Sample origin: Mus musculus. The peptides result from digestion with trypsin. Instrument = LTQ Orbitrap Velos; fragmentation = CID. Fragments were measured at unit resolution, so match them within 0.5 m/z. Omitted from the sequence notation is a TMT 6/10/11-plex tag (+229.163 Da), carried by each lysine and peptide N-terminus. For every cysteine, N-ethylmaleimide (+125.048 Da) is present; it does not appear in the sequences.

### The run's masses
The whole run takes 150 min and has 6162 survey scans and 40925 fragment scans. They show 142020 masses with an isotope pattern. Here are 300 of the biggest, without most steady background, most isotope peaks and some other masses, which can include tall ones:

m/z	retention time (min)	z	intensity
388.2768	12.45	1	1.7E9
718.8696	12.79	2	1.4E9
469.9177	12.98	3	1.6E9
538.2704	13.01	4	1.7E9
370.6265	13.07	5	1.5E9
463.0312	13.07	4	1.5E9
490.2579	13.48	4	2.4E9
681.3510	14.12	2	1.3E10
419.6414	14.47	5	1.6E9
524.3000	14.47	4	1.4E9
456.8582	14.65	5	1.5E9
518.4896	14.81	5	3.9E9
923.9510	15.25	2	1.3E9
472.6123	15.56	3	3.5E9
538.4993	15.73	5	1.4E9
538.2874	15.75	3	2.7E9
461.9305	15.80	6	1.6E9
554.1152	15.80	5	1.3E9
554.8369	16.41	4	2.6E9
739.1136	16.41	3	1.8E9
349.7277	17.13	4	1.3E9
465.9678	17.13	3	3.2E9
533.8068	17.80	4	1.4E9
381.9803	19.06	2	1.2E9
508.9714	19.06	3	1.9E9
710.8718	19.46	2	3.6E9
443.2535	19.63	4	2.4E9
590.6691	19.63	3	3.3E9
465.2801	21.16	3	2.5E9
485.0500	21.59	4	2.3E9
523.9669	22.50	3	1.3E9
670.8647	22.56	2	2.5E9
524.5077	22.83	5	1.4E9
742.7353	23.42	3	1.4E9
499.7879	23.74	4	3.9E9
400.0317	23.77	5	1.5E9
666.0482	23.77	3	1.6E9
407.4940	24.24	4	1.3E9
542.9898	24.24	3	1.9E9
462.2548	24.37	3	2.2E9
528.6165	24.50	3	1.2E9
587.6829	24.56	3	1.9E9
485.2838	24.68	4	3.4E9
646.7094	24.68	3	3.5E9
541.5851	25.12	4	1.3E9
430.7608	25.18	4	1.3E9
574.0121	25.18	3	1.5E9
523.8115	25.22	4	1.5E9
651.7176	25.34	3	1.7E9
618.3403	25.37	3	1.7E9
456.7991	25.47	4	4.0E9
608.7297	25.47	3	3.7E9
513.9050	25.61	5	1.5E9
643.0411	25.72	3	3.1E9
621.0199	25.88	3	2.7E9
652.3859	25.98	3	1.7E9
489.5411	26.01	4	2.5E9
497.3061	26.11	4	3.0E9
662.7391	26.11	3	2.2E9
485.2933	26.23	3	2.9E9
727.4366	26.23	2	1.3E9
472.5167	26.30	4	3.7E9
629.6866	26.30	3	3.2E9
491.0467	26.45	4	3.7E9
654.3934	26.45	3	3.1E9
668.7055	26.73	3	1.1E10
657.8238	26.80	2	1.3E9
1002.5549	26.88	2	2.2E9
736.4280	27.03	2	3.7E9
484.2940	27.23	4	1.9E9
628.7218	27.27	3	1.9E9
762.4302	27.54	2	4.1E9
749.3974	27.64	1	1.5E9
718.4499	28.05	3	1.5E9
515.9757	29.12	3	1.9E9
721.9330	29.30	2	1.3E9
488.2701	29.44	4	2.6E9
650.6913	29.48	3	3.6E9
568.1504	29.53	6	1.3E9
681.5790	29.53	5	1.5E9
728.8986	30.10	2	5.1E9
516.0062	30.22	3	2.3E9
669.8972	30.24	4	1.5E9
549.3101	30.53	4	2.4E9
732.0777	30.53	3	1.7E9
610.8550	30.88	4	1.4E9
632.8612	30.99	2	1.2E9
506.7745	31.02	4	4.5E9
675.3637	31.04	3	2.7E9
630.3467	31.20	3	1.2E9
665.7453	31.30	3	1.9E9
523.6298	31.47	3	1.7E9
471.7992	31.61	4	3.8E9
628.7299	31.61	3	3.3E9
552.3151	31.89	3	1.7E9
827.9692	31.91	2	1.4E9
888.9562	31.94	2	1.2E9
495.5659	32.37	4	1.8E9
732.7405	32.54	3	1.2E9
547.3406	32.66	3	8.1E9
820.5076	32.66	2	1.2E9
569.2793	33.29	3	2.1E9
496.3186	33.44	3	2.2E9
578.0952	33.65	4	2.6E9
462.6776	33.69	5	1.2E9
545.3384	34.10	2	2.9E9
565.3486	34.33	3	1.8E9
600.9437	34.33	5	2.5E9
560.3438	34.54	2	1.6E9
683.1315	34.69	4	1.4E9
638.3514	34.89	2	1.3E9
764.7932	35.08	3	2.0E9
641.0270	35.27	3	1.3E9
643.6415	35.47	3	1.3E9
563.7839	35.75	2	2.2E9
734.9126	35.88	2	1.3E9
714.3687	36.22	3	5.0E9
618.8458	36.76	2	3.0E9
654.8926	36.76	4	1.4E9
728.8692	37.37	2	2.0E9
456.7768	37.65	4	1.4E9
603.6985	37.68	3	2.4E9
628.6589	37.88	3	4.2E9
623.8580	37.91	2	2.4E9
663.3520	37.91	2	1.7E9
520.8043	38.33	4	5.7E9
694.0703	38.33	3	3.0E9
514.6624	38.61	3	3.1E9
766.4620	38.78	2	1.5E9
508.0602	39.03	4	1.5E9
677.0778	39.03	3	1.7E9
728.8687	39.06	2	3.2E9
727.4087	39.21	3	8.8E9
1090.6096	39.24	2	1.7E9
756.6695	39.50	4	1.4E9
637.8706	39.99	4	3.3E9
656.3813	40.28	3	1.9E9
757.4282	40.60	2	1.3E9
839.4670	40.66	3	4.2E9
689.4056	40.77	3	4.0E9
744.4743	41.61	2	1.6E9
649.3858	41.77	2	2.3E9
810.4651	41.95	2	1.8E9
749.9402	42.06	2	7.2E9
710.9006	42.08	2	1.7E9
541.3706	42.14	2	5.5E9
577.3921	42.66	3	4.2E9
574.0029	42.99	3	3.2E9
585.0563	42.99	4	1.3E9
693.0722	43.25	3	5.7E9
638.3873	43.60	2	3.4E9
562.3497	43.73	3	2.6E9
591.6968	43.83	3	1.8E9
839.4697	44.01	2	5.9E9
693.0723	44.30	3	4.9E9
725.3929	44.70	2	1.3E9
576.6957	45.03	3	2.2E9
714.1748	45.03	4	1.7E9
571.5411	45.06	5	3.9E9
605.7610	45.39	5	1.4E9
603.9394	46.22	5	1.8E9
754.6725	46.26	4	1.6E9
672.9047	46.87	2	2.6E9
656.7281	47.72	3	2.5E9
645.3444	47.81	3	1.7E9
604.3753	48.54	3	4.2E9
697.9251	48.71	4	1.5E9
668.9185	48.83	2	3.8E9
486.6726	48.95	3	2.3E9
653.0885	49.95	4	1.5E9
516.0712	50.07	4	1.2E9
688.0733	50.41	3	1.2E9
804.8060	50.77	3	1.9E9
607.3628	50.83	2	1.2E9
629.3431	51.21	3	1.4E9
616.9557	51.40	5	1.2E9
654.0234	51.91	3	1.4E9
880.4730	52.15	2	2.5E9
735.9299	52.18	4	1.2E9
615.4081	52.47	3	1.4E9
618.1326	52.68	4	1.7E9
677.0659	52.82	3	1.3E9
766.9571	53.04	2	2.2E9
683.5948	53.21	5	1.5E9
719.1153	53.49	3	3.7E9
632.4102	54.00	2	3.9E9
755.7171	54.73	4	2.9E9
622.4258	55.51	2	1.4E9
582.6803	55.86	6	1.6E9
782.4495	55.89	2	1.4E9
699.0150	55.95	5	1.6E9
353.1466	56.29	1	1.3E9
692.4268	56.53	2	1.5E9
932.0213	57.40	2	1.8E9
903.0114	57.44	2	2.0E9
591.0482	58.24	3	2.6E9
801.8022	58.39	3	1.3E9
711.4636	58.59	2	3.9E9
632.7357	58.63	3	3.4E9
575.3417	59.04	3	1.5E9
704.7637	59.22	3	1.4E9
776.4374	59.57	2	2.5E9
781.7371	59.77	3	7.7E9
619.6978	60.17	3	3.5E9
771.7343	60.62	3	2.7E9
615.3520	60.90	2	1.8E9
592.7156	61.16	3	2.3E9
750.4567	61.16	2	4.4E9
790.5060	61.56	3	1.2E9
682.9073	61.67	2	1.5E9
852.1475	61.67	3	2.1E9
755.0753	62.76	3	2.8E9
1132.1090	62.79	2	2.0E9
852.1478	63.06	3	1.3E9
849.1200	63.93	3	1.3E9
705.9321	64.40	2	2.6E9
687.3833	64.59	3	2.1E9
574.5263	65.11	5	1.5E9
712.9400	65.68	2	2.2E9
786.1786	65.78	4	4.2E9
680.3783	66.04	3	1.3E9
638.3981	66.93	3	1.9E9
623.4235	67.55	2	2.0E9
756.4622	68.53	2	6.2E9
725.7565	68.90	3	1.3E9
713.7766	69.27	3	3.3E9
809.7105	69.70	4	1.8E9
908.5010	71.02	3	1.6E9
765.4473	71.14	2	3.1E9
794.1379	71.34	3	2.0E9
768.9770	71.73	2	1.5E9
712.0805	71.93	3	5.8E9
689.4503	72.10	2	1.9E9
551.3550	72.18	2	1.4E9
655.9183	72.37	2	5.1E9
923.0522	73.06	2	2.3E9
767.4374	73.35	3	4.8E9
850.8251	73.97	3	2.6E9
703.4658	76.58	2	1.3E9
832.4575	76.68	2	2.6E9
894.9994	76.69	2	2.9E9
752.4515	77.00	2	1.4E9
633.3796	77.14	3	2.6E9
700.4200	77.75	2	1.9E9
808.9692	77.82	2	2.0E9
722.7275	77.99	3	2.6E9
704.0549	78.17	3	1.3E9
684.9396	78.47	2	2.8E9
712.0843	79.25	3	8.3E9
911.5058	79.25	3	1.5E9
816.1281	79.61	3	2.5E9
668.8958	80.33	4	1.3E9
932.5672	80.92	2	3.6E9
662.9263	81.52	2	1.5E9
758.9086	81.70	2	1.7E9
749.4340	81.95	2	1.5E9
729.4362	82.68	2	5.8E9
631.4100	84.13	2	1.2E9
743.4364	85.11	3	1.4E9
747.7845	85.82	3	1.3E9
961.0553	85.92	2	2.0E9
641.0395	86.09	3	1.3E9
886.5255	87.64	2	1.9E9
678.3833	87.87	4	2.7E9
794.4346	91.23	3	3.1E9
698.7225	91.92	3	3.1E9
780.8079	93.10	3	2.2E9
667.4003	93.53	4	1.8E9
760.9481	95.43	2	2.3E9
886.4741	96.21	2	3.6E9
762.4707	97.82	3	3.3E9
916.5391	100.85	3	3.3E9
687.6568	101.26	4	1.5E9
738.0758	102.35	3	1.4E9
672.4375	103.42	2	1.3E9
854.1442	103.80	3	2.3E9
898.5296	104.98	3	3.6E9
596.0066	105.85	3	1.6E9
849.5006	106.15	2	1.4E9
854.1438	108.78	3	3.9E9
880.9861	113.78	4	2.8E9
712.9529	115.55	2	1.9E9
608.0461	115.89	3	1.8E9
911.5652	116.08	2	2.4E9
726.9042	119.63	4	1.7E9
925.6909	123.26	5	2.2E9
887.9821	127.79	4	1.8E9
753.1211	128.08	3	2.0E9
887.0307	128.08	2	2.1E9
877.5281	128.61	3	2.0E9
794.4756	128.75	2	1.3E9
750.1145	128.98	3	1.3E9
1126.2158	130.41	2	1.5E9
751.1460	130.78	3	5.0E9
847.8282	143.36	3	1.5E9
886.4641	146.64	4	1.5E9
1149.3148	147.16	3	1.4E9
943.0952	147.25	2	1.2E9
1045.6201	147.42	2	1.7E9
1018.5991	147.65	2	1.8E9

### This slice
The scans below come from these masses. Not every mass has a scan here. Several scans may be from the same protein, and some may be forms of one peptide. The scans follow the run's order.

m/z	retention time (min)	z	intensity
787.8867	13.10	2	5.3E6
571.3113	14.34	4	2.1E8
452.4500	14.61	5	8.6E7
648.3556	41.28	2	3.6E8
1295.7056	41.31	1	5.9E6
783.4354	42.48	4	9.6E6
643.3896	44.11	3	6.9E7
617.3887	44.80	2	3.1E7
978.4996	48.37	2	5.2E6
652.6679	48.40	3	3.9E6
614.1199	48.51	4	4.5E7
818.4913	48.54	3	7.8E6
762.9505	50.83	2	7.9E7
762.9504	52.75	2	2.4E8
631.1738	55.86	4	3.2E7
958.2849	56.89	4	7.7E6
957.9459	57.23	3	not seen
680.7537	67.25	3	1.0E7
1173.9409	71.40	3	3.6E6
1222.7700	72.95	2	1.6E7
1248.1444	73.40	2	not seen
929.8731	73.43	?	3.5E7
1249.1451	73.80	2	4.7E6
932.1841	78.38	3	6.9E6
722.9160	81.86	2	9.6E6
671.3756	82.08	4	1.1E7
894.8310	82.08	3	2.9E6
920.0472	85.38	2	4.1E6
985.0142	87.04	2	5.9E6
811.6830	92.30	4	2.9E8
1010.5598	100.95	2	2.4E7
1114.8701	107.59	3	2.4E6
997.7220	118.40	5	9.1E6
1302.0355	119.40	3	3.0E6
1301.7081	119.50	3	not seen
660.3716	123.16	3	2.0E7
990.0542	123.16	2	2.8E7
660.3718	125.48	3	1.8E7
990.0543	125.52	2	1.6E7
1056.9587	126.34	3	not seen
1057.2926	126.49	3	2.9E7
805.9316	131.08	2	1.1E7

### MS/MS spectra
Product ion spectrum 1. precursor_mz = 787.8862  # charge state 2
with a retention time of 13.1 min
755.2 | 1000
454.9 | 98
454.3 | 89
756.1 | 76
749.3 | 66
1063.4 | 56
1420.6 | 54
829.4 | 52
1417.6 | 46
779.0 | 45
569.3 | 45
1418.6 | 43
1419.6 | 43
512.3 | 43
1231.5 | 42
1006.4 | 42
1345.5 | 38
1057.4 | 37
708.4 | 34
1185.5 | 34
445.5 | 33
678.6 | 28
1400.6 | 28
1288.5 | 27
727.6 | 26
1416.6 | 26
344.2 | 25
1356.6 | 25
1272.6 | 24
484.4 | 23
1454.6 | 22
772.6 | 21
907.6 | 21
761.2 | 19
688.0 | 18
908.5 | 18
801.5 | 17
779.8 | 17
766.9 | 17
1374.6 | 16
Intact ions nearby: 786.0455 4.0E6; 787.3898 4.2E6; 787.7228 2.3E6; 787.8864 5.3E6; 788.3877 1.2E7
Proposed sequence: GGPAGPYCQSQR (99%)
Source protein: Nondiscriminating glutamyl-tRNA synthetase EARS2, mitochondrial (Ears2, Q9CXJ1)
Peaks accounted for:
- y6++, 454.9
- y8+, 1063.4
- b7+, 829.4
- p-H2O++, 779.0
- b5+, 569.3
- b4+, 512.3
- y10+, 1231.5
- y7+, 1006.4
- b8+, 1057.4
- b9+, 1185.5
- b11+, 1400.6
- y11+, 1288.5
- b2+, 344.2
- b10+, 1272.6
- a4+, 484.4

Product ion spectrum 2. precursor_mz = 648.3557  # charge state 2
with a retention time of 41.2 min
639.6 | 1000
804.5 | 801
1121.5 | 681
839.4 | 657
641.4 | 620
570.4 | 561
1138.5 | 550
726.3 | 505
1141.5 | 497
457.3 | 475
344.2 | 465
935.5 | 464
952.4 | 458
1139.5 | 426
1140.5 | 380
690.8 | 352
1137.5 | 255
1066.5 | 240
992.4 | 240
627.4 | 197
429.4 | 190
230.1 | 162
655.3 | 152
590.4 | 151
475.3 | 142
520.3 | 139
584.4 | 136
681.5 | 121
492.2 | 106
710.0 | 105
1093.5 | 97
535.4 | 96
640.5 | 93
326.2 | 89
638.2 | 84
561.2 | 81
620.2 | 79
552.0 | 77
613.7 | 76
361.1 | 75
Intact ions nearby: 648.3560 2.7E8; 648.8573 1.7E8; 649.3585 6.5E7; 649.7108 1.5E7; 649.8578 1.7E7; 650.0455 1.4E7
Proposed sequence: NLLAYMGER (99%)
Source protein: UDP-glucuronosyltransferase 1A7 (Ugt1a7, Q6ZQM8)
Peaks accounted for:
- p-H2O++, 639.6
- b5+, 804.5
- b8+, 1121.5
- y7+, 839.4
- b4+, 641.4
- b3+, 570.4
- y6+, 726.3
- b2+, 457.3
- b1+, 344.2
- b6+, 935.5
- y8+, 952.4
- b7+, 992.4
- a2+, 429.4
- y5+, 655.3
- y4-NH3+, 475.3
- y4+, 492.2
- y5-NH3+, 638.2
- y3+, 361.1

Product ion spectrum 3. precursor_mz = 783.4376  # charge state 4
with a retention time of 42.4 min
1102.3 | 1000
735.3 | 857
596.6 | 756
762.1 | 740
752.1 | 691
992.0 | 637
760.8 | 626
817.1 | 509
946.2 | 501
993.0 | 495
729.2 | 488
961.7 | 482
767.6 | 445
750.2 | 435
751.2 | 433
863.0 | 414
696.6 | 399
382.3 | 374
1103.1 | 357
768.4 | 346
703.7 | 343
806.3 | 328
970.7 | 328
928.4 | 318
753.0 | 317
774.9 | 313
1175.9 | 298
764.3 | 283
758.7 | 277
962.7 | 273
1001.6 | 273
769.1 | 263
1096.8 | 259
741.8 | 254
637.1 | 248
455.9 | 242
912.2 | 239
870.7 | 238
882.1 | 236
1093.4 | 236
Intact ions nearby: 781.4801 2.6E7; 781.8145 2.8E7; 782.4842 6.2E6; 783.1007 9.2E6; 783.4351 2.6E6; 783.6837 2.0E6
Proposed sequence: HQQASFPSQEELQTVISEKEK (90%)
Source protein: Kinectin (Ktn1, Q61595)
Peaks accounted for:
- y15++, 1102.3
- y4+, 992.0
- y9++, 760.8
- y10++, 817.1
- y12++, 946.2
- y4+ 13C, 993.0
- b11++, 750.2
- y3+, 863.0
- b15++, 970.7
- y16++, 1175.9
- b14-H2O++, 912.2
- b13++, 870.7
- y15-H2O++, 1093.4

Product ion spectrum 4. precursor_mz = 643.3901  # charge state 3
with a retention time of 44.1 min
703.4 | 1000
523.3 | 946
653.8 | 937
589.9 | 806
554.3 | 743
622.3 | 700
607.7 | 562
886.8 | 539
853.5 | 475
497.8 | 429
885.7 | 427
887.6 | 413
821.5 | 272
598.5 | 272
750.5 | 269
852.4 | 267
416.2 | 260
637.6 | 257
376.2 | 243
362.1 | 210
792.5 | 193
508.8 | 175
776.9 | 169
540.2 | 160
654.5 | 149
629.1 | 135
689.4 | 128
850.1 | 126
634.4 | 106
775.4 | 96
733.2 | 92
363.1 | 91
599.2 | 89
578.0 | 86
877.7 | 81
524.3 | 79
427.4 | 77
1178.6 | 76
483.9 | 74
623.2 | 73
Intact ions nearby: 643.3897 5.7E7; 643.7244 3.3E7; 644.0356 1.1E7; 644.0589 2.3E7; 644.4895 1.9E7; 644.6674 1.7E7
Proposed sequence: DKEYLAQVFK (99%)
Source protein: ATP synthase subunit s, mitochondrial (Dmac2l, Q9CRA7)
Peaks accounted for:
- b8++, 703.4
- y2+, 523.3
- b7++, 653.8
- b6++, 589.9
- b5++, 554.3
- y3+, 622.3
- b4++, 497.8
- y5+, 821.5
- y4+, 750.5
- b3++, 416.2
- p-H2O+++, 637.6
- y1+, 376.2
- y9++, 792.5
- b9++, 776.9
- y2+ 13C, 524.3
- b6+, 1178.6
- y3+ 13C, 623.2

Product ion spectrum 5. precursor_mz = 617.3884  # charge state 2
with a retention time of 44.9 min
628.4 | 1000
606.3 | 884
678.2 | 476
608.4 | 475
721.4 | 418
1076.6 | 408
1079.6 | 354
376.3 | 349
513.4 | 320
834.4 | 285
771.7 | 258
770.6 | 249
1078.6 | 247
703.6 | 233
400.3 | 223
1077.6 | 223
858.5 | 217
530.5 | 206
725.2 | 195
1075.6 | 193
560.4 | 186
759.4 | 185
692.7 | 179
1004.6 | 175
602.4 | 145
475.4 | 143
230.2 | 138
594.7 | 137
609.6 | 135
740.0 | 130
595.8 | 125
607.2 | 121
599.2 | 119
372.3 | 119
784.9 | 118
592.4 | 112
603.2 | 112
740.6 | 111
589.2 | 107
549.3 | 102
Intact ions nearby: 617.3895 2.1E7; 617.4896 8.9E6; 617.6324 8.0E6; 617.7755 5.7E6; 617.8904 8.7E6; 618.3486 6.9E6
Proposed sequence: GLIDMVK (99%)
Source protein: Phospholipid-transporting ATPase ABCA1 (Abca1, P41233)
Peaks accounted for:
- b4+, 628.4
- y3+, 606.3
- p-H2O++, 608.4
- y4+, 721.4
- y1+, 376.3
- b3+, 513.4
- y5+, 834.4
- b2+, 400.3
- b6+, 858.5
- b5+, 759.4
- y2+, 475.4
- y3+ 13C, 607.2
- a2+, 372.3

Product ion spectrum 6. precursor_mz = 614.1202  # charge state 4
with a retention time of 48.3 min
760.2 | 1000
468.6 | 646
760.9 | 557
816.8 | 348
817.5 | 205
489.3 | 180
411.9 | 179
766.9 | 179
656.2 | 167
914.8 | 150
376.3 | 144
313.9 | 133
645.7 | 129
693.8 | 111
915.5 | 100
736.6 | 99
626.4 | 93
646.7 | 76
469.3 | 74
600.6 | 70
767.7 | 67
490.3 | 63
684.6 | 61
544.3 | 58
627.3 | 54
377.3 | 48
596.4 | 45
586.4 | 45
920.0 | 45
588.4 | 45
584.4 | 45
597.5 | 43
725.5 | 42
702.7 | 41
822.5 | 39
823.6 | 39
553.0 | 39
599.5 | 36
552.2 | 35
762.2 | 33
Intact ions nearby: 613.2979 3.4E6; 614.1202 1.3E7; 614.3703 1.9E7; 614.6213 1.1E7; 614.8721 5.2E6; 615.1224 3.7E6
Proposed sequence: QKLFQADNDLPVHLK (99%)
Source protein: Cytochrome c oxidase subunit 7A1, mitochondrial (Cox7a1, P56392)
Peaks accounted for:
- b9++, 760.2
- y6++, 468.6
- b10++, 816.8
- y2+, 489.3
- y5++, 411.9
- b12++, 914.8
- y1+, 376.3
- y3++, 313.9
- b7++, 645.7
- y3+, 626.4
- y2+ 13C, 490.3
- y1+ 13C, 377.3
- y4+, 725.5
- b8++, 702.7
- y5+, 822.5

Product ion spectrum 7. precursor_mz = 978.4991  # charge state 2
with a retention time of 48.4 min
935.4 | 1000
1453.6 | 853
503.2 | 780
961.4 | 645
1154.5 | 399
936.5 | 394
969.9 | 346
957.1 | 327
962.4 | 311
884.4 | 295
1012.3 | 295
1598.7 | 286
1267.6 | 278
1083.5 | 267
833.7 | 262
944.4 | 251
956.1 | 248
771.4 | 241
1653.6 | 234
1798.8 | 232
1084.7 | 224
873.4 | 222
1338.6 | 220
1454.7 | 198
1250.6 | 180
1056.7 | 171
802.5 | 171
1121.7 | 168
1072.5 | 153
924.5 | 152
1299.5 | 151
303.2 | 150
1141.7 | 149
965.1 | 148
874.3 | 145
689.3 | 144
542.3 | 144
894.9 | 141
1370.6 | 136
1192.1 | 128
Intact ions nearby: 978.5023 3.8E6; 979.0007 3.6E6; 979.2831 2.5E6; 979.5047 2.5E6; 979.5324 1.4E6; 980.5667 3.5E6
Proposed sequence: QCANLQAAIADAEQR (99%)
Source protein: Keratin, type II cytoskeletal 6A (KRT6A, P02538, Homo sapiens) (or a close relative), a common contaminant
Peaks accounted for:
- b11+, 1453.6
- y4+, 503.2
- b8+, 1154.5
- p-H2O++, 969.9
- b5+, 884.4
- b6+, 1012.3
- y14+, 1598.7
- b9+, 1267.6
- b7+, 1083.5
- y9+, 944.4
- b4+, 771.4
- b13+, 1653.6
- b7+ 13C, 1084.7
- y8+, 873.4
- b10+, 1338.6
- b11+ 13C, 1454.7
- b9-NH3+, 1250.6
- y7+, 802.5
- y10+, 1072.5
- y12+, 1299.5
- y2+, 303.2
- y8+ 13C, 874.3
- y6+, 689.3
- y13+, 1370.6

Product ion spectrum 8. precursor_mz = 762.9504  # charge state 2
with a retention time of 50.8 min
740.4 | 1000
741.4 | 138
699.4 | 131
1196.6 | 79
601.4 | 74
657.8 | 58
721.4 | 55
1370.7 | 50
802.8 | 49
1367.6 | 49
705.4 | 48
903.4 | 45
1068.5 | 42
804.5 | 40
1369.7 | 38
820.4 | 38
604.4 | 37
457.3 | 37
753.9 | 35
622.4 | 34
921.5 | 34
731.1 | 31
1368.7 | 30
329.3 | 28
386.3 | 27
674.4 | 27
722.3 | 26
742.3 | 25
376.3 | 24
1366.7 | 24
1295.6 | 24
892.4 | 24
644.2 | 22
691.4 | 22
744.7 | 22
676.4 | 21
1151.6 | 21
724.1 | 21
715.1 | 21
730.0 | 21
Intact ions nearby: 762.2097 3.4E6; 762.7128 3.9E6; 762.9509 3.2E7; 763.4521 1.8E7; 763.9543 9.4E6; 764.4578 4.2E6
Proposed sequence: NIFVMSDIK (80%); VLGTFSSMKP (5%)
The evidence is split between these peptides.
Source protein: Cilia- and flagella-associated protein 54 (Cfap54, Q8C6S9), if the peptide is right
Peaks accounted for (first sequence):
- y7+, 1068.5
- y5-H2O+, 804.5
- b2+, 457.3
- p-H2O++, 753.9
- y4-NH3+, 674.4
- y1+, 376.3
- y4+, 691.4

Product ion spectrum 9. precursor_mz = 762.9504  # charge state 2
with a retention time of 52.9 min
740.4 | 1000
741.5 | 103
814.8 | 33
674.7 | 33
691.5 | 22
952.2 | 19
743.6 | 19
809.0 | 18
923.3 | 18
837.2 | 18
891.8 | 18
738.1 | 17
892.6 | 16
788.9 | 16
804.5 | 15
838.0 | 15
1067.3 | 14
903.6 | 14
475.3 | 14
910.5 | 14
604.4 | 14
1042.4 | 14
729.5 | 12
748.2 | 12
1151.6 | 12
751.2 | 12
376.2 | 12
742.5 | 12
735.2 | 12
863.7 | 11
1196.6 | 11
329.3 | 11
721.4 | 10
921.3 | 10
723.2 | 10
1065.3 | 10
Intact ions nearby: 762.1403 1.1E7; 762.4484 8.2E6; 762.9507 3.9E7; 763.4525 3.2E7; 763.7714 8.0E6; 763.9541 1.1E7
Proposed sequence: NIFVMSDIK (75%); VLGTFSSMKP (5%)
The evidence is split between these peptides.
Source protein: Cilia- and flagella-associated protein 54 (Cfap54, Q8C6S9), if the peptide is right
Peaks accounted for (first sequence):
- y4+, 691.5

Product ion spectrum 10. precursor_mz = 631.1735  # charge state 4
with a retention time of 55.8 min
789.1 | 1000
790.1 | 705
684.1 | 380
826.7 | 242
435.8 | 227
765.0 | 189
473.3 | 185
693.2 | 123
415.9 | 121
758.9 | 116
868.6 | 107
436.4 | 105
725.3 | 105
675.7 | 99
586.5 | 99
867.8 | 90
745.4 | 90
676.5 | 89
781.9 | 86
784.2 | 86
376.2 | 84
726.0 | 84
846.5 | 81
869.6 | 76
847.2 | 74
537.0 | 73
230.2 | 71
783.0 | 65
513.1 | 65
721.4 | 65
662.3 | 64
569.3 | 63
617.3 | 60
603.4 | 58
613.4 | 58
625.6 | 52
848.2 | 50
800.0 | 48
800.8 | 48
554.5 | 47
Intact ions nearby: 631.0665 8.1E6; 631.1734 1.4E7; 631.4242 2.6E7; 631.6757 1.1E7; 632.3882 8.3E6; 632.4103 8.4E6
Proposed sequence: GLLKPGLNVVLEKPK (99%)
Source protein: Probable rRNA-processing protein EBP2 (Ebna1bp2, Q9D903)
Peaks accounted for:
- b13+++ or y8-H2O++, 684.1
- y11++, 826.7
- b4++, 435.8
- y2+, 473.3
- y8++, 693.2
- y3++, 415.9
- b10++, 725.3
- y6++, 586.5
- b11++, 781.9
- y1+, 376.2
- b12++, 846.5
- y5++, 537.0
- b7++, 569.3

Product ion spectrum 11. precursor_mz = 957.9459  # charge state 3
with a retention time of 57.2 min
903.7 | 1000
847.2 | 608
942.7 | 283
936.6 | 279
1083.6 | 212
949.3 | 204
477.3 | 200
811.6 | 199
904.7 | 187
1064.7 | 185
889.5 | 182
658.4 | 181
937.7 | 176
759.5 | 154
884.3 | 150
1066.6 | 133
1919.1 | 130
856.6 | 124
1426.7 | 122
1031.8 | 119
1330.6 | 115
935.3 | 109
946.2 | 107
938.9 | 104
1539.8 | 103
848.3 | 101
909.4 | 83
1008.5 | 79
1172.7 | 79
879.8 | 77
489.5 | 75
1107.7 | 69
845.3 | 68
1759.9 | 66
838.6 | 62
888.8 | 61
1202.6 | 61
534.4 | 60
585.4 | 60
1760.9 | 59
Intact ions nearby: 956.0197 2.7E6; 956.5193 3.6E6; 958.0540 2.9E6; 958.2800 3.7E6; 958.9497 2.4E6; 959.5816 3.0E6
Proposed sequence: AKRPLLVLGSQALLPPTPANK (90%)
Source protein: 2-hydroxyacyl-CoA lyase 2 (Ilvbl, Q8BU33)
Peaks accounted for:
- b13++, 903.7
- b12++, 847.2
- y7-NH3+, 936.6
- y7++, 477.3
- b11++, 811.6
- y4+ or b2+, 658.4
- y7-NH3+ 13C, 937.7
- y5+, 759.5
- y8+, 1066.6
- b14+, 1919.1
- y6+, 856.6
- b15++, 1008.5

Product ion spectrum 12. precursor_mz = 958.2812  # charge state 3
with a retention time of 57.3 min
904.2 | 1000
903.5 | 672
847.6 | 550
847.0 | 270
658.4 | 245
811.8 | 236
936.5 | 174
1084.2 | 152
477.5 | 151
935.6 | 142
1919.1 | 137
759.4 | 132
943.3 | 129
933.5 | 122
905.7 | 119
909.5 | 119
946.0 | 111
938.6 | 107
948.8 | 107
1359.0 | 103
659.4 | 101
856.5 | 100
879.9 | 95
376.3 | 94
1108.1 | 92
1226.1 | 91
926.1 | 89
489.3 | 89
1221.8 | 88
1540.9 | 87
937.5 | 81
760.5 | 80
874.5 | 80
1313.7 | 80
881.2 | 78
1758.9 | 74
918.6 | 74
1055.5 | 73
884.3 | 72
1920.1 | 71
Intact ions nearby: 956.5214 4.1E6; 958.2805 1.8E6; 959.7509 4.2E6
Proposed sequence: AKRPLLVLGSQALLPPTPANK at M+1 (90%)
Source protein: 2-hydroxyacyl-CoA lyase 2 (Ilvbl, Q8BU33)
Peaks accounted for:
- b13++, 903.5
- b12++, 847.0
- b2+ or y4+, 658.4
- b11++, 811.8
- y7-NH3+, 936.5
- y7++, 477.5
- b14+, 1919.1
- y5+, 759.4
- y6+, 856.5
- y1+, 376.3
- y19++ or b17++, 1108.1
- y7-NH3+ 13C, 937.5
- y5+ 13C, 760.5
- b14+ 13C, 1920.1

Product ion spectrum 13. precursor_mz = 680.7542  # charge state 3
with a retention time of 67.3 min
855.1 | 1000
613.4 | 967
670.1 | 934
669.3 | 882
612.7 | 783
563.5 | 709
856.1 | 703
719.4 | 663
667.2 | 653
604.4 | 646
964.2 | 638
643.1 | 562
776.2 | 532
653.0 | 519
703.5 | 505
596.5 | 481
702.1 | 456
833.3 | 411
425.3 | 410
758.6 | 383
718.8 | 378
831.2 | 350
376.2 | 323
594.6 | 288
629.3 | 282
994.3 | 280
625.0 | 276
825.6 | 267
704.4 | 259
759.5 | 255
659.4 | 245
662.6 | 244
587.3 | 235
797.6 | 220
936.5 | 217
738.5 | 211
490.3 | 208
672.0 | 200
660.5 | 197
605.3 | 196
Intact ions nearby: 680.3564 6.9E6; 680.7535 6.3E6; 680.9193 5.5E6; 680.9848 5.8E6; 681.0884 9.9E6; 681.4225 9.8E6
Proposed sequence: GLQHLYALVLVNNK (90%)
Source protein: Biglycan (Bgn, P28653)
Peaks accounted for:
- b10++, 669.3
- b9++, 612.7
- b8++, 563.5
- y3+, 604.4
- b12++, 776.2
- y4+, 703.5
- b13++, 833.3
- b11++, 718.8
- y1+, 376.2
- y4+ 13C, 704.4
- y3-NH3+, 587.3
- y2+, 490.3
- y3+ 13C, 605.3

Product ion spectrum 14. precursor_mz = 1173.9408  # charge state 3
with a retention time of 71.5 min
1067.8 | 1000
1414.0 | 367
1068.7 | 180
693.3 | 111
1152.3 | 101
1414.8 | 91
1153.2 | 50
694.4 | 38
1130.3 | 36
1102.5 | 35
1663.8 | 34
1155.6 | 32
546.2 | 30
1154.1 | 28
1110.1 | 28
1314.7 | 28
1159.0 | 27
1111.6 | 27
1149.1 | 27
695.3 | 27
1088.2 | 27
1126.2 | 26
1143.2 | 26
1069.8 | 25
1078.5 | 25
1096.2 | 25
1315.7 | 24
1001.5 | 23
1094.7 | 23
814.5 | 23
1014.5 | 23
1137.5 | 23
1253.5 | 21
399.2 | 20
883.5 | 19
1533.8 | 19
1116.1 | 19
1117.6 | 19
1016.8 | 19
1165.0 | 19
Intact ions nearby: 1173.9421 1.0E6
Proposed sequence: no peptide assigned

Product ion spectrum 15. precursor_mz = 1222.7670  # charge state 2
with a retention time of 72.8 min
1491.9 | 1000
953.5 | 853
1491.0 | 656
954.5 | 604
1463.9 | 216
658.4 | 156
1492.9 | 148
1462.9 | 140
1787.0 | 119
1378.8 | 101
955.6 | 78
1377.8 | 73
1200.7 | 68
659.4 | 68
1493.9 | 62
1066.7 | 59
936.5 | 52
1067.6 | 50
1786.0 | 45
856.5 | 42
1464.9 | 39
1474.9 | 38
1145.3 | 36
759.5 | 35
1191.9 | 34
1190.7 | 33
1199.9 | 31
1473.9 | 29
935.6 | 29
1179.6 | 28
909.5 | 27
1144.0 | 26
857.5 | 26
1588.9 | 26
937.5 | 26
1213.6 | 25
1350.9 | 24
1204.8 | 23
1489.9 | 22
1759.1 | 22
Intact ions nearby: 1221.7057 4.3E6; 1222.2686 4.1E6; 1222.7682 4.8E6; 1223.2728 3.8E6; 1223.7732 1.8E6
Proposed sequence: RPLLVLGSQALLPPTPANK at M+1 (90%)
Source protein: 2-hydroxyacyl-CoA lyase 2 (Ilvbl, Q8BU33)
Peaks accounted for:
- y7+, 953.5
- b12+, 1491.0
- y7+ 13C, 954.5
- y4+, 658.4
- a12+, 1462.9
- y11+, 1378.8
- b11+, 1377.8
- y4+ 13C, 659.4
- y8+, 1066.7
- y7-NH3+, 936.5
- y8+ 13C, 1067.6
- b15+, 1786.0
- y6+, 856.5
- y5+, 759.5
- b12-NH3+, 1473.9
- y7-H2O+, 935.6
- y9+, 1179.6
- y6+ 13C, 857.5
- y7-NH3+ 13C, 937.5

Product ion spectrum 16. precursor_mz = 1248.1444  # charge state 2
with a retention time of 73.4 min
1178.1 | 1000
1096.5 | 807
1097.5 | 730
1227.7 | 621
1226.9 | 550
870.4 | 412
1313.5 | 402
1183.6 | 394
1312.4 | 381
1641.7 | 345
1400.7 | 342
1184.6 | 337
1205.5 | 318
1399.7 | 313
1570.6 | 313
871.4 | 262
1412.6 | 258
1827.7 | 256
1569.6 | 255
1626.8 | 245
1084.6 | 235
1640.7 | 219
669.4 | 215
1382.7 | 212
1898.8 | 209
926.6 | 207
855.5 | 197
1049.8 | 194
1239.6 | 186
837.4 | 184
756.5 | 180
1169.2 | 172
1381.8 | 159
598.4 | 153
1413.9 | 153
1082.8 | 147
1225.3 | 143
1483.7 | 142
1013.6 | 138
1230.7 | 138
Proposed sequence: SPALASVASAVSEPEPQCELR (99%)
Source protein: Family with sequence similarity 8, member A1 (Fam8a1, Q3URQ4)
Peaks accounted for:
- y8+, 1096.5
- y6+, 870.4
- b11+, 1183.6
- y10+, 1312.4
- b13+ 13C, 1400.7
- b11+ 13C, 1184.6
- b13+, 1399.7
- y6+ 13C, 871.4
- y13+, 1569.6
- b10+, 1084.6
- y14+, 1640.7
- b5+, 669.4
- b8+, 926.6
- b7+, 855.5
- b7-H2O+, 837.4
- b6+, 756.5
- b13-H2O+, 1381.8
- b4+, 598.4
- y9+, 1225.3
- b9+, 1013.6

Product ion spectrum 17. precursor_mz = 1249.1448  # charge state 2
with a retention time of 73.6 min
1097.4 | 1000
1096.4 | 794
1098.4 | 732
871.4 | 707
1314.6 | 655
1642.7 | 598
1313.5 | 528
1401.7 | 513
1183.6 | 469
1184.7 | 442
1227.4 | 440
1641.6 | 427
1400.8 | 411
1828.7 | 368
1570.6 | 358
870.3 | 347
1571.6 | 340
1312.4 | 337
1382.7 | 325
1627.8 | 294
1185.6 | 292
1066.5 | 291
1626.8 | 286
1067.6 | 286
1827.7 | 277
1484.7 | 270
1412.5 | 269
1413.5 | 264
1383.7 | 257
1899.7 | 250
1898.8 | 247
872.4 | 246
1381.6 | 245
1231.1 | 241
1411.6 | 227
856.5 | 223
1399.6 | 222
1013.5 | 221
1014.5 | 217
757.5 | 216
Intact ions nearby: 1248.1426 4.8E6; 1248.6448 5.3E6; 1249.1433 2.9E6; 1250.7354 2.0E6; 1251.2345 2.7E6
Proposed sequence: SPALASVASAVSEPEPQ[Deamidated]CELR at M+1 (75%); SPALASVASAVSEPEPQCELR at M+2 (15%)
The 1 Da shift has two readings: isotope or deamidation.
Source protein: Family with sequence similarity 8, member A1 (Fam8a1, Q3URQ4)
Peaks accounted for (first sequence):
- y8+, 1097.4
- y8+ 13C, 1098.4
- y6+, 871.4
- y10+, 1313.5
- b11+, 1183.6
- b11+ 13C, 1184.7
- y14+, 1641.6
- y16+ 13C, 1828.7
- y13+, 1570.6
- y13+ 13C, 1571.6
- b10-H2O+, 1066.5
- y16+, 1827.7
- y11+, 1412.5
- y11+ 13C, 1413.5
- y17+ 13C, 1899.7
- y17+, 1898.8
- y6+ 13C, 872.4
- b13-H2O+, 1381.6
- b13+, 1399.6
- b9+, 1013.5

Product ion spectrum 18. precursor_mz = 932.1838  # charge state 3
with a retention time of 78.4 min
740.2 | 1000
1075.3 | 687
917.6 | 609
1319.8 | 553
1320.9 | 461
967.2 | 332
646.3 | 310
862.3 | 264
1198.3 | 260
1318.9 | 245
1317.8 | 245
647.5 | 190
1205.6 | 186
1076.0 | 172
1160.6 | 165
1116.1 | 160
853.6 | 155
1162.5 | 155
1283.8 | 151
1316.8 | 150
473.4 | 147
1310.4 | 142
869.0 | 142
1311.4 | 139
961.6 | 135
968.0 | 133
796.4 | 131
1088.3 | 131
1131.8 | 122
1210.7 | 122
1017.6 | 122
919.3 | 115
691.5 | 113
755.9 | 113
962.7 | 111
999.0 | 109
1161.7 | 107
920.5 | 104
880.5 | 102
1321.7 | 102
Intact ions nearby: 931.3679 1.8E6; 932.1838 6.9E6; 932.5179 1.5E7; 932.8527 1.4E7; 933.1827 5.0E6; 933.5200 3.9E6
Proposed sequence: GVFSTCKGDLLEVTDGNVK (99%)
Source protein: N-alpha-acetyltransferase 25, NatB auxiliary subunit (Naa25, Q8BWZ3)
Peaks accounted for:
- b9++, 740.2
- b15++, 1075.3
- b12++, 917.6
- b13++, 967.2
- y4+, 646.3
- y6+, 862.3
- y17++, 1205.6
- b17++, 1160.6
- y10+, 1316.8
- y7+, 961.6
- b10++, 796.4
- y15++, 1088.3
- y16++, 1131.8
- b14++, 1017.6

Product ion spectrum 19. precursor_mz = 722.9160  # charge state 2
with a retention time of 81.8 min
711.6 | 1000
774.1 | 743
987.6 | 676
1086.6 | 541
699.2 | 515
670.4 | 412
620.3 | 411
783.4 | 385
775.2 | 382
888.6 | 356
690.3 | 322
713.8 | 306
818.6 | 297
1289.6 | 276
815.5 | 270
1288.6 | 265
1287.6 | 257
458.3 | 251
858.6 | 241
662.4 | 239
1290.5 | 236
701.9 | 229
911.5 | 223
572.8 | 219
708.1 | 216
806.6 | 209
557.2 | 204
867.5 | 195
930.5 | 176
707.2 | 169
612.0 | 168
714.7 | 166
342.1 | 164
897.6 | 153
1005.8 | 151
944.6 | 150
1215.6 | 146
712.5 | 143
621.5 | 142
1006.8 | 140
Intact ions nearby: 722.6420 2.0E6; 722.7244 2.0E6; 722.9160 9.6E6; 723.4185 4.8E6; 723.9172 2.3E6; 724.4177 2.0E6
Proposed sequence: CVLIFGVPSR (99%)
Source protein: Delta-aminolevulinic acid dehydratase (Alad, P10518)
Peaks accounted for:
- y9+, 987.6
- b7+, 1086.6
- b3+, 670.4
- b4+, 783.4
- y8+, 888.6
- p-H2O++, 713.8
- b1+ or y4+, 458.3
- y6+, 662.4
- b2+, 557.2
- b5+, 930.5
- y3-NH3+, 342.1

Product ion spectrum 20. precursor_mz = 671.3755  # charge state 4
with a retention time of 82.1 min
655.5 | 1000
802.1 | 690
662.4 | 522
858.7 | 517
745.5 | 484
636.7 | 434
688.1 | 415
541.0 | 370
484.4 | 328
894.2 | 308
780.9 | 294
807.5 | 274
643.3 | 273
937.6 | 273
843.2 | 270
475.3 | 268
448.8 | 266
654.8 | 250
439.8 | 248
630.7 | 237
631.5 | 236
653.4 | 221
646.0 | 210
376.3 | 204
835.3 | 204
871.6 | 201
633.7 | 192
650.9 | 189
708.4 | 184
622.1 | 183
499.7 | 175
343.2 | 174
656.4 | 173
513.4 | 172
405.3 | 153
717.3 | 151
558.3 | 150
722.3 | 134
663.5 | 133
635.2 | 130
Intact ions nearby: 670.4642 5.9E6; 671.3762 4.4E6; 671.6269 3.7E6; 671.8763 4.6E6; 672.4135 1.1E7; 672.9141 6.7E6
Proposed sequence: ITCHSALLDLEKLPEFNR (99%)
Source protein: Nondiscriminating glutamyl-tRNA synthetase EARS2, mitochondrial (Ears2, Q9CXJ1)
Peaks accounted for:
- y11++, 802.1
- y5+, 662.4
- y12++, 858.7
- y10++, 745.5
- b12+++, 636.7
- y9++, 688.1
- b7++, 541.0
- b6++, 484.4
- y13++, 894.2
- y17+++, 780.9
- y14++, 937.6
- b5++, 448.8
- b9++, 654.8
- b9-H2O++, 646.0
- b1+, 343.2
- b4++, 405.3
- y5+ 13C, 663.5

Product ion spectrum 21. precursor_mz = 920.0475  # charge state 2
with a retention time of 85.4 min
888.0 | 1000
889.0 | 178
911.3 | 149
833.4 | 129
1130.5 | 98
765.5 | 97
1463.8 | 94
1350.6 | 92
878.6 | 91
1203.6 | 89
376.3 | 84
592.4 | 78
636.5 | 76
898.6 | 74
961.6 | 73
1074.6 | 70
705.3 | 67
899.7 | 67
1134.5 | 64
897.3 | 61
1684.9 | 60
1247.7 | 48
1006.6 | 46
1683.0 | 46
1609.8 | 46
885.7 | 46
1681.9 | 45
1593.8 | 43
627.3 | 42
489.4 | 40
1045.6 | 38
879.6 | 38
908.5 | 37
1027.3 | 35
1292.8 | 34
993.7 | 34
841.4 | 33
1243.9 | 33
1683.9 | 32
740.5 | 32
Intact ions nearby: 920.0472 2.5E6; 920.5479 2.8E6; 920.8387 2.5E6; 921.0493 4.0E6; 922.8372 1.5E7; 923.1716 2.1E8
Proposed sequence: SFQLQQIEFLK (99%)
Source protein: Double-stranded RNA-specific adenosine deaminase (Adar, Q99MU3)
Peaks accounted for:
- p-H2O++, 911.3
- b5+, 833.4
- y4+, 765.5
- b10+, 1463.8
- b9+, 1350.6
- y5+, 878.6
- b8+, 1203.6
- y1+, 376.3
- b3+, 592.4
- y3+, 636.5
- b6+, 961.6
- b7+, 1074.6
- b4+, 705.3
- y7+, 1134.5
- y8+, 1247.7
- y6+, 1006.6
- y2+, 489.4
- y5+ 13C, 879.6

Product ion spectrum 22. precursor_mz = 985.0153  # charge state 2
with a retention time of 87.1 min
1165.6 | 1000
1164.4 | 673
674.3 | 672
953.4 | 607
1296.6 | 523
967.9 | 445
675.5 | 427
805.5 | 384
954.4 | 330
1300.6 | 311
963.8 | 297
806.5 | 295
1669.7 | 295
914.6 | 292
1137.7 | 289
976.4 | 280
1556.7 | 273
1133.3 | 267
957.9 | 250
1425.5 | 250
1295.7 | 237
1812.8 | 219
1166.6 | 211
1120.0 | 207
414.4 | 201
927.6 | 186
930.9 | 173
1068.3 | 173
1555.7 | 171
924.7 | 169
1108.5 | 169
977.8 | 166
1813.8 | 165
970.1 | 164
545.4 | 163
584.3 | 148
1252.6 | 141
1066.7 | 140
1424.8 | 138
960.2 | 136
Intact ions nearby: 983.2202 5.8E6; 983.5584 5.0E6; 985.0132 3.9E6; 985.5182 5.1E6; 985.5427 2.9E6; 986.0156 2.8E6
Proposed sequence: AIMEMPSFYSPTLPR (90%)
Source protein: Double-stranded RNA-specific adenosine deaminase (Adar, Q99MU3)
Peaks accounted for:
- y10+, 1164.4
- b4+, 674.3
- b5+, 805.5
- y11+, 1295.7
- b2+, 414.4
- y13+, 1555.7
- a8+, 1108.5
- b3+, 545.4
- y12+, 1424.8

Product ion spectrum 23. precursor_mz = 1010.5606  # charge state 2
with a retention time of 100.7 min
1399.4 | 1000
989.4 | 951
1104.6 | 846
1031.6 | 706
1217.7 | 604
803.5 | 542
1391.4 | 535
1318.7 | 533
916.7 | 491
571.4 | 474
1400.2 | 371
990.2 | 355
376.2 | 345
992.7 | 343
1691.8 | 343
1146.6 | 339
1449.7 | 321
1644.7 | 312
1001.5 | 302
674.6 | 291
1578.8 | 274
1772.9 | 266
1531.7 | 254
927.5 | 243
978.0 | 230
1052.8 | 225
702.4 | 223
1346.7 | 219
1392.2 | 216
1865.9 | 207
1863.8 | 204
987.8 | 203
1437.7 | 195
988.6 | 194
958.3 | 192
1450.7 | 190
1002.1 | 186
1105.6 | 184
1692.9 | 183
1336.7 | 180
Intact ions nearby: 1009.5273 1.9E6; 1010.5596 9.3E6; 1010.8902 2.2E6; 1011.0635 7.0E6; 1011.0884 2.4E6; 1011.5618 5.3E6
Proposed sequence: VLEMTADDLENALK (99%)
Source protein: UDP-glucuronosyltransferase 1A7 (Ugt1a7, Q6ZQM8) (or a close relative)
Peaks accounted for:
- b7+, 989.4
- b8+, 1104.6
- y7+, 1031.6
- y9+, 1217.7
- y5+ or b5+, 803.5
- y10+, 1318.7
- y6+, 916.7
- b3+, 571.4
- b7+ 13C, 990.2
- y1+, 376.2
- y13+, 1691.8
- y8+, 1146.6
- y11+, 1449.7
- b13+, 1644.7
- p-H2O++, 1001.5
- y4+ or a4+, 674.6
- y12+, 1578.8
- b12+, 1531.7
- b4+, 702.4
- b10+, 1346.7
- y11+ 13C, 1450.7
- b8+ 13C, 1105.6
- y13+ 13C, 1692.9

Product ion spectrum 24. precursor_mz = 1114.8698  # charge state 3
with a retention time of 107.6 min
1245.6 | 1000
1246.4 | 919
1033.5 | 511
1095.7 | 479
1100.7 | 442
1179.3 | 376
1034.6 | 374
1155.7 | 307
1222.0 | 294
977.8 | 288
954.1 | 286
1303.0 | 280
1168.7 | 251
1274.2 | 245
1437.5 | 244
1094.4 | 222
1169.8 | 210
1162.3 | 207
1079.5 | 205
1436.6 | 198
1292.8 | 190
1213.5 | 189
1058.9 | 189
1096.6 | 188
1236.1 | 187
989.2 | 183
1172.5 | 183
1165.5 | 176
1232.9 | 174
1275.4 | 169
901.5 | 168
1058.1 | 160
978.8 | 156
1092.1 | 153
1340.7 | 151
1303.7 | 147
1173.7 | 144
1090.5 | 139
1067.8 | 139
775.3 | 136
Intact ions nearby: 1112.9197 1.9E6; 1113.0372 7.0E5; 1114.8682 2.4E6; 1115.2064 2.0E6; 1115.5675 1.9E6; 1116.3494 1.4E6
Proposed sequence: NMNCIEM[Oxidation]GGNPLENSGFEPGAFDGLK at M+2 (30%); NM[Oxidation]NCIEMGGNPLENSGFEPGAFDGLK at M+2 (30%)
The peaks do not settle the modification site.
Source protein: Biglycan (Bgn, P28653), if the peptide is right
Peaks accounted for (first sequence):
- b8-H2O+, 1245.6
- b8-H2O+ 13C, 1246.4
- y8+, 1033.5
- y8+ 13C, 1034.6
- y16++, 954.1
- b22++, 1340.7

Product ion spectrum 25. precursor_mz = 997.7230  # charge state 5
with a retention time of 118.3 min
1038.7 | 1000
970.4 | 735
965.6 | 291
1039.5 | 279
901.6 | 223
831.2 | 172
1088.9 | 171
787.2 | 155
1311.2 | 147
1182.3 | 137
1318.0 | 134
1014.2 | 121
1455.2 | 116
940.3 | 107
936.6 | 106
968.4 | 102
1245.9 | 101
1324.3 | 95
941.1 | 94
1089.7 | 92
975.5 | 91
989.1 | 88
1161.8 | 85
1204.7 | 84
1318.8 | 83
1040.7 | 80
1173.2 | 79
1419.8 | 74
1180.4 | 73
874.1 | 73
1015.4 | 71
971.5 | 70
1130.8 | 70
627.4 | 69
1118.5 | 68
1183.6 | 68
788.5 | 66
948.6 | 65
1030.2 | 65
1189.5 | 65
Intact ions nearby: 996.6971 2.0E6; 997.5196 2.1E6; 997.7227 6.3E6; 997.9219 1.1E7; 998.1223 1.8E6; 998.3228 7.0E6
Proposed sequence: NSNENLLPGYLKPETMVMMWTPVPNTEMSWDKEGK at M+1 (90%)
Source protein: Serine beta-lactamase-like protein LACTB, mitochondrial (Lactb, Q9EP89)
Peaks accounted for:
- y14++, 1038.7
- b21+++, 970.4
- b19++, 1311.2
- y16++, 1182.3
- b21++, 1455.2
- b18++, 1245.9
- y28+++, 1324.3
- b17++, 1180.4
- b16++, 1130.8
- b5+, 788.5

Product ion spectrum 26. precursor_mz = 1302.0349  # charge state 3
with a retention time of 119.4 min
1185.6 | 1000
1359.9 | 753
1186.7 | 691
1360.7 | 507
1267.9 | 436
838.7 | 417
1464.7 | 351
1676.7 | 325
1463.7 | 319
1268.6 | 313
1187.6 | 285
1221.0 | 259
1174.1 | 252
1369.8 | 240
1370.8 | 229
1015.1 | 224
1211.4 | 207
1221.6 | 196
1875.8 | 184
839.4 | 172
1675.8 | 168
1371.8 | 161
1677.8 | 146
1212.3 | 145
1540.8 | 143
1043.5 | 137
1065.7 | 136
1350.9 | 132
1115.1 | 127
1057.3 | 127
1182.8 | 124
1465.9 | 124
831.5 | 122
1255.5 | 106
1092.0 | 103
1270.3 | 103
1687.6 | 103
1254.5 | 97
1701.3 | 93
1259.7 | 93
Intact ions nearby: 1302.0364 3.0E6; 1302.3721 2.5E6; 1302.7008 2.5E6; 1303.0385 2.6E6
Proposed sequence: KNWEEFGNPDGPQATSFGIALPAWIVDQK at M+1 (85%)
Source protein: Translocation protein SEC63 homolog (Sec63, Q8VHE0)
Peaks accounted for:
- y8+, 1185.6
- b21++, 1359.9
- y8+ 13C, 1186.7
- b19++, 1267.9
- b10++, 838.7
- b8+, 1463.7
- y22-H2O++, 1268.6
- y21++, 1221.0
- b17-NH3++ or b17-H2O++, 1174.1
- y10+, 1369.8
- y10+ 13C, 1370.8
- b14++, 1015.1
- b10+, 1675.8
- b15++, 1065.7
- b21-H2O++, 1350.9
- y19++, 1115.1
- b17++, 1182.8
- y5+, 831.5

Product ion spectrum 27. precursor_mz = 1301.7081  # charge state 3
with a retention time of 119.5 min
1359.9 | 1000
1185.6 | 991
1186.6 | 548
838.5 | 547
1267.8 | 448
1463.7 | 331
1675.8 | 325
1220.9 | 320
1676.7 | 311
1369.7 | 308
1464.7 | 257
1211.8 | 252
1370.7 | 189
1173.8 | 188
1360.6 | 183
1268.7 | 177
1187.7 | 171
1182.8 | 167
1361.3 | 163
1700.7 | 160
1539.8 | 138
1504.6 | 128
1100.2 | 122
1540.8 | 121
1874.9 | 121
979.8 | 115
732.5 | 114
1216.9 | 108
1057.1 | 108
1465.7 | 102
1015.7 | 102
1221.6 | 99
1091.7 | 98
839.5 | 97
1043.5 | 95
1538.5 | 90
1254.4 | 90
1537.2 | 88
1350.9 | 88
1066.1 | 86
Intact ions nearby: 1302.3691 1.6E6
Proposed sequence: KNWEEFGNPDGPQATSFGIALPAWIVDQK (90%)
Source protein: Translocation protein SEC63 homolog (Sec63, Q8VHE0)
Peaks accounted for:
- b21++, 1359.9
- y8+, 1185.6
- y8+ 13C, 1186.6
- b10++, 838.5
- b19++, 1267.8
- b8+, 1463.7
- b10+, 1675.8
- y21++, 1220.9
- b10+ 13C, 1676.7
- y10+, 1369.7
- b8+ 13C, 1464.7
- y10+ 13C, 1370.7
- b17++, 1182.8
- b27++, 1700.7
- y12+, 1539.8
- b16-H2O++, 1100.2
- y12+ 13C, 1540.8
- y15+, 1874.9
- b13++, 979.8
- b8++, 732.5
- b24++, 1537.2
- b21-H2O++, 1350.9

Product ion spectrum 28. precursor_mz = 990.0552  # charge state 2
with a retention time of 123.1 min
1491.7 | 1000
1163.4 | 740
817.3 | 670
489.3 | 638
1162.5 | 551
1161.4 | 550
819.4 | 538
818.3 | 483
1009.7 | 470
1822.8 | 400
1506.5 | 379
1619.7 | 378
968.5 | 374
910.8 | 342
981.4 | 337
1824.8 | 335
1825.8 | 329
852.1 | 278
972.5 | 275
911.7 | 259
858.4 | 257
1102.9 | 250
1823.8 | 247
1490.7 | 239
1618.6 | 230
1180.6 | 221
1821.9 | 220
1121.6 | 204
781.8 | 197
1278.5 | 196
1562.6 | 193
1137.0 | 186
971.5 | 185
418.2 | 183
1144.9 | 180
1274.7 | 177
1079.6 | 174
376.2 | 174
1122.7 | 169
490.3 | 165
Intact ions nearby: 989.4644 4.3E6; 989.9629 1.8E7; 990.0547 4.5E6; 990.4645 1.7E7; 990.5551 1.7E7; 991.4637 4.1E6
Proposed sequence: TECGLLGFVTDLK (90%)
Source protein: Plasma membrane calcium-transporting ATPase 4 (Atp2b4, Q6Q477)
Peaks accounted for:
- y2+, 489.3
- p-H2O++, 981.4
- b5+, 858.4
- b11+, 1490.7
- y8+, 1121.6
- b6+, 971.5
- b9+, 1274.7
- y1+, 376.2
- y8+ 13C, 1122.7
- y2+ 13C, 490.3

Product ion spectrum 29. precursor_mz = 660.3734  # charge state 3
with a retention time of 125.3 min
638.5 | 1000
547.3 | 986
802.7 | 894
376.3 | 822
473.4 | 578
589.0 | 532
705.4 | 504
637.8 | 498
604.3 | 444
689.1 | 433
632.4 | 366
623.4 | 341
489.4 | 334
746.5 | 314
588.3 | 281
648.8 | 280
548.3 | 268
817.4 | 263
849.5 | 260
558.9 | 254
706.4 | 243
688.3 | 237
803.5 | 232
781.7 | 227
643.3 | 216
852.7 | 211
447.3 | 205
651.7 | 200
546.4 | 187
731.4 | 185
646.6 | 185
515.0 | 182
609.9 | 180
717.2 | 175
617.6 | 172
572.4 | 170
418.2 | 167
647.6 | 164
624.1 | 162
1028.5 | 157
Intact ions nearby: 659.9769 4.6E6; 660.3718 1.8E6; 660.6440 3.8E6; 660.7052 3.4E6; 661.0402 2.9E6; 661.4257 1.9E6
Proposed sequence: TECGLLGFVTDLK (99%)
Source protein: Plasma membrane calcium-transporting ATPase 4 (Atp2b4, Q6Q477)
Peaks accounted for:
- b12++, 802.7
- y1+, 376.3
- y4+, 705.4
- b9++, 637.8
- y3+, 604.3
- y2+, 489.4
- b8++, 588.3
- y4+ 13C, 706.4
- b3+ or b10++, 688.3
- y10++, 646.6
- b7++, 515.0
- b7+, 1028.5

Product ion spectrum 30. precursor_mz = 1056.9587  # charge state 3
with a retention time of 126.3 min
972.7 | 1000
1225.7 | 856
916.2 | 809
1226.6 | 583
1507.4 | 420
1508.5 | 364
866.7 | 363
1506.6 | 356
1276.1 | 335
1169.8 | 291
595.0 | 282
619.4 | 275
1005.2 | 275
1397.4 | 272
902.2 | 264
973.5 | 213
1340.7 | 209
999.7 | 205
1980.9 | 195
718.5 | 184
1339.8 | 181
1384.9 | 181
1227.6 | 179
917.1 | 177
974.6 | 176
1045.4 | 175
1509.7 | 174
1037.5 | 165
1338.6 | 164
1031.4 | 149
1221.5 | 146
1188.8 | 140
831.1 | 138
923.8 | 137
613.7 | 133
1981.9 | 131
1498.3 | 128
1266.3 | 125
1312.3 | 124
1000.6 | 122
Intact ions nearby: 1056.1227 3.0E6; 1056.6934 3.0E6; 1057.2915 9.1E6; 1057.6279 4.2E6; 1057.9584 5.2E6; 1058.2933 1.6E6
Proposed sequence: FLEVIKPFCAVLPEIQKPER (99%)
Source protein: Protein transport protein Sec61 subunit alpha isoform 2 (Sec61a2, Q9JLR1)
Peaks accounted for:
- b12++, 972.7
- y8+, 1225.7
- b11++, 916.2
- y8+ 13C, 1226.6
- b10++, 866.7
- y17++, 1276.1
- y15++, 1169.8
- b6++, 595.0
- b3+, 619.4
- y18++, 1340.7
- y6+, 999.7
- y14+, 1980.9
- b4+, 718.5
- b17++, 1384.9
- y9+, 1338.6
- b6+, 1188.8
- b9++, 831.1
- b17+++, 923.8
- y8++, 613.7
- y14+ 13C, 1981.9
- b19++, 1498.3
- y6+ 13C, 1000.6

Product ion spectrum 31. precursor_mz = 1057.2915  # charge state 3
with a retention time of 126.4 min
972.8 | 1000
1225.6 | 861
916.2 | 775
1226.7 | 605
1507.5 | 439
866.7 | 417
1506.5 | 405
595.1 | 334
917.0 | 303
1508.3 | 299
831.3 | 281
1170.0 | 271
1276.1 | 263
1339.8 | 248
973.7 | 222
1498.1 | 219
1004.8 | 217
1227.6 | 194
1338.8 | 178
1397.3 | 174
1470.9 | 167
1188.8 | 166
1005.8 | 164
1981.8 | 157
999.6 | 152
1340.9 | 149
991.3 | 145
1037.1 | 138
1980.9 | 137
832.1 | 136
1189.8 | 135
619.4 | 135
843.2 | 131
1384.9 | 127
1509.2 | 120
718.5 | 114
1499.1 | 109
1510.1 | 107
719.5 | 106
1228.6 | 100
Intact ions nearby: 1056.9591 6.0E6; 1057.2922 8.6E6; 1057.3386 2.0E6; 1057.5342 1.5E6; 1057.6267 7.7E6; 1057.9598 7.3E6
Proposed sequence: FLEVIKPFCAVLPEIQKPER at M+1 (90%)
Source protein: Protein transport protein Sec61 subunit alpha isoform 2 (Sec61a2, Q9JLR1)
Peaks accounted for:
- b12++, 972.8
- y8+, 1225.6
- b11++, 916.2
- y8+ 13C, 1226.7
- b10++, 866.7
- b6++, 595.1
- b9++, 831.3
- y15++, 1170.0
- y17++, 1276.1
- b19++, 1498.1
- y9+, 1338.8
- y19++, 1397.3
- b6+, 1188.8
- y6+, 999.6
- y14++, 991.3
- b6+ 13C, 1189.8
- b3+, 619.4
- b17++, 1384.9
- b4+, 718.5

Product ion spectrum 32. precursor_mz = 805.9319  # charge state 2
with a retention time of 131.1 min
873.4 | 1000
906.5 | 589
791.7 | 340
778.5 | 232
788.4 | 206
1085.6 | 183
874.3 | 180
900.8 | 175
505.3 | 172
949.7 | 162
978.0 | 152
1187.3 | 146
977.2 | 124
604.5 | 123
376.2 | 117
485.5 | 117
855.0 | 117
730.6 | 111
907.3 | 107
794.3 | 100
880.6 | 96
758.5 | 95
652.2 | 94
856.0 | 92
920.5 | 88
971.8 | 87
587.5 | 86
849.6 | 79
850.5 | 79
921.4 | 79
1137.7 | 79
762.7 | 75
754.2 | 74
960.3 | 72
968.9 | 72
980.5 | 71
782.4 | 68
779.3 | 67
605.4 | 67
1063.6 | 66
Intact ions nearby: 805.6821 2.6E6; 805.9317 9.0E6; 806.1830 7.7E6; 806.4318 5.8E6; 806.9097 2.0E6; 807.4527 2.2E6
Proposed sequence: none found

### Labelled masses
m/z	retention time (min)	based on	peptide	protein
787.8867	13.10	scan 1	GGPAGPYCQSQR	Ears2
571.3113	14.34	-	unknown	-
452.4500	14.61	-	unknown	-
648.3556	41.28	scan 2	NLLAYMGER	Ugt1a7
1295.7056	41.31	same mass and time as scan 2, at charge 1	NLLAYMGER	Ugt1a7
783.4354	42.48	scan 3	HQQASFPSQEELQTVISEKEK	Ktn1
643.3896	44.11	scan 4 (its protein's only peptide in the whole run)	DKEYLAQVFK	Dmac2l (rests on one peptide)
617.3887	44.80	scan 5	GLIDMVK	Abca1
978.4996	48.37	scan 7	QCANLQAAIADAEQR	KRT6A of Homo sapiens (or a close relative), a contaminant
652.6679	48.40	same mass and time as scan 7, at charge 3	QCANLQAAIADAEQR	KRT6A of Homo sapiens (or a close relative), a contaminant
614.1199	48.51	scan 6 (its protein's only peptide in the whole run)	QKLFQADNDLPVHLK	Cox7a1 (rests on one peptide)
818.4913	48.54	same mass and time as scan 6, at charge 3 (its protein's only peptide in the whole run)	QKLFQADNDLPVHLK	Cox7a1 (rests on one peptide)
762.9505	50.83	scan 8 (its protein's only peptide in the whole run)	NIFVMSDIK (uncertain)	Cfap54, if the peptide is right (rests on one peptide)
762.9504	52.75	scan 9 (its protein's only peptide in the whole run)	NIFVMSDIK (uncertain)	Cfap54, if the peptide is right (rests on one peptide)
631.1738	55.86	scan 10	GLLKPGLNVVLEKPK	Ebna1bp2
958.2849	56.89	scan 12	AKRPLLVLGSQALLPPTPANK at M+1	Ilvbl
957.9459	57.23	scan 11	AKRPLLVLGSQALLPPTPANK	Ilvbl
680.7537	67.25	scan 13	GLQHLYALVLVNNK	Bgn
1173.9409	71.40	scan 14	unknown	-
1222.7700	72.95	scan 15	RPLLVLGSQALLPPTPANK at M+1	Ilvbl
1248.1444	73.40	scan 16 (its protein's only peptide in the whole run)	SPALASVASAVSEPEPQCELR	Fam8a1 (rests on one peptide)
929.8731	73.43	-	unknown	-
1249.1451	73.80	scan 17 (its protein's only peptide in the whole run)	SPALASVASAVSEPEPQ[Deamidated]CELR at M+1 (uncertain)	Fam8a1 (rests on one peptide)
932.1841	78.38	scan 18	GVFSTCKGDLLEVTDGNVK	Naa25
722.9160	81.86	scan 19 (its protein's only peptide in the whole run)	CVLIFGVPSR	Alad (rests on one peptide)
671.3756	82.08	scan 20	ITCHSALLDLEKLPEFNR	Ears2
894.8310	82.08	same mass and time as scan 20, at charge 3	ITCHSALLDLEKLPEFNR	Ears2
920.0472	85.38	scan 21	SFQLQQIEFLK	Adar
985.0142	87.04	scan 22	AIMEMPSFYSPTLPR	Adar
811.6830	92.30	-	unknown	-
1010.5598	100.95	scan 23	VLEMTADDLENALK	Ugt1a7 (or a close relative)
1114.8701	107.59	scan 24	NMNCIEM[Oxidation]GGNPLENSGFEPGAFDGLK at M+2 (only a guess)	Bgn, if the peptide is right
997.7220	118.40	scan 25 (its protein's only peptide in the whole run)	NSNENLLPGYLKPETMVMMWTPVPNTEMSWDKEGK at M+1	Lactb (rests on one peptide)
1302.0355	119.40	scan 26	KNWEEFGNPDGPQATSFGIALPAWIVDQK at M+1	Sec63
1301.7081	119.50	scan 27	KNWEEFGNPDGPQATSFGIALPAWIVDQK	Sec63
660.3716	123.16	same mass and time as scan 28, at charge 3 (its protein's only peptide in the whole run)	TECGLLGFVTDLK	Atp2b4 (rests on one peptide)
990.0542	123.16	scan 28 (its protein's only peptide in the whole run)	TECGLLGFVTDLK	Atp2b4 (rests on one peptide)
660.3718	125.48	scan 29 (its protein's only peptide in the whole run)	TECGLLGFVTDLK	Atp2b4 (rests on one peptide)
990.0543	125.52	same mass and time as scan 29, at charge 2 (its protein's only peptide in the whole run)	TECGLLGFVTDLK	Atp2b4 (rests on one peptide)
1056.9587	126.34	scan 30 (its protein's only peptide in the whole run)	FLEVIKPFCAVLPEIQKPER	Sec61a2 (rests on one peptide)
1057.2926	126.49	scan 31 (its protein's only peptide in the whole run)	FLEVIKPFCAVLPEIQKPER at M+1	Sec61a2 (rests on one peptide)
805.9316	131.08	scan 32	unknown	-

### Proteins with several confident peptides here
- Scans 1 and 20: 2 peptides of Nondiscriminating glutamyl-tRNA synthetase EARS2, mitochondrial (Ears2, Q9CXJ1). These scans cover residues 109-120 and 339-356 of its 523 residues.
- Scans 2 and 23: 2 peptides of UDP-glucuronosyltransferase 1A7 (Ugt1a7, Q6ZQM8). These scans cover residues 210-218 and 413-426 of its 531 residues. 1 of the peptides could also come from a close relative.
- Scans 11, 12 and 15: 2 peptides of 2-hydroxyacyl-CoA lyase 2 (Ilvbl, Q8BU33). These scans cover residues 283-303 of its 632 residues.
- Scans 21 and 22: 2 peptides of Double-stranded RNA-specific adenosine deaminase (Adar, Q99MU3). These scans cover residues 43-53 and 428-442 of its 1178 residues.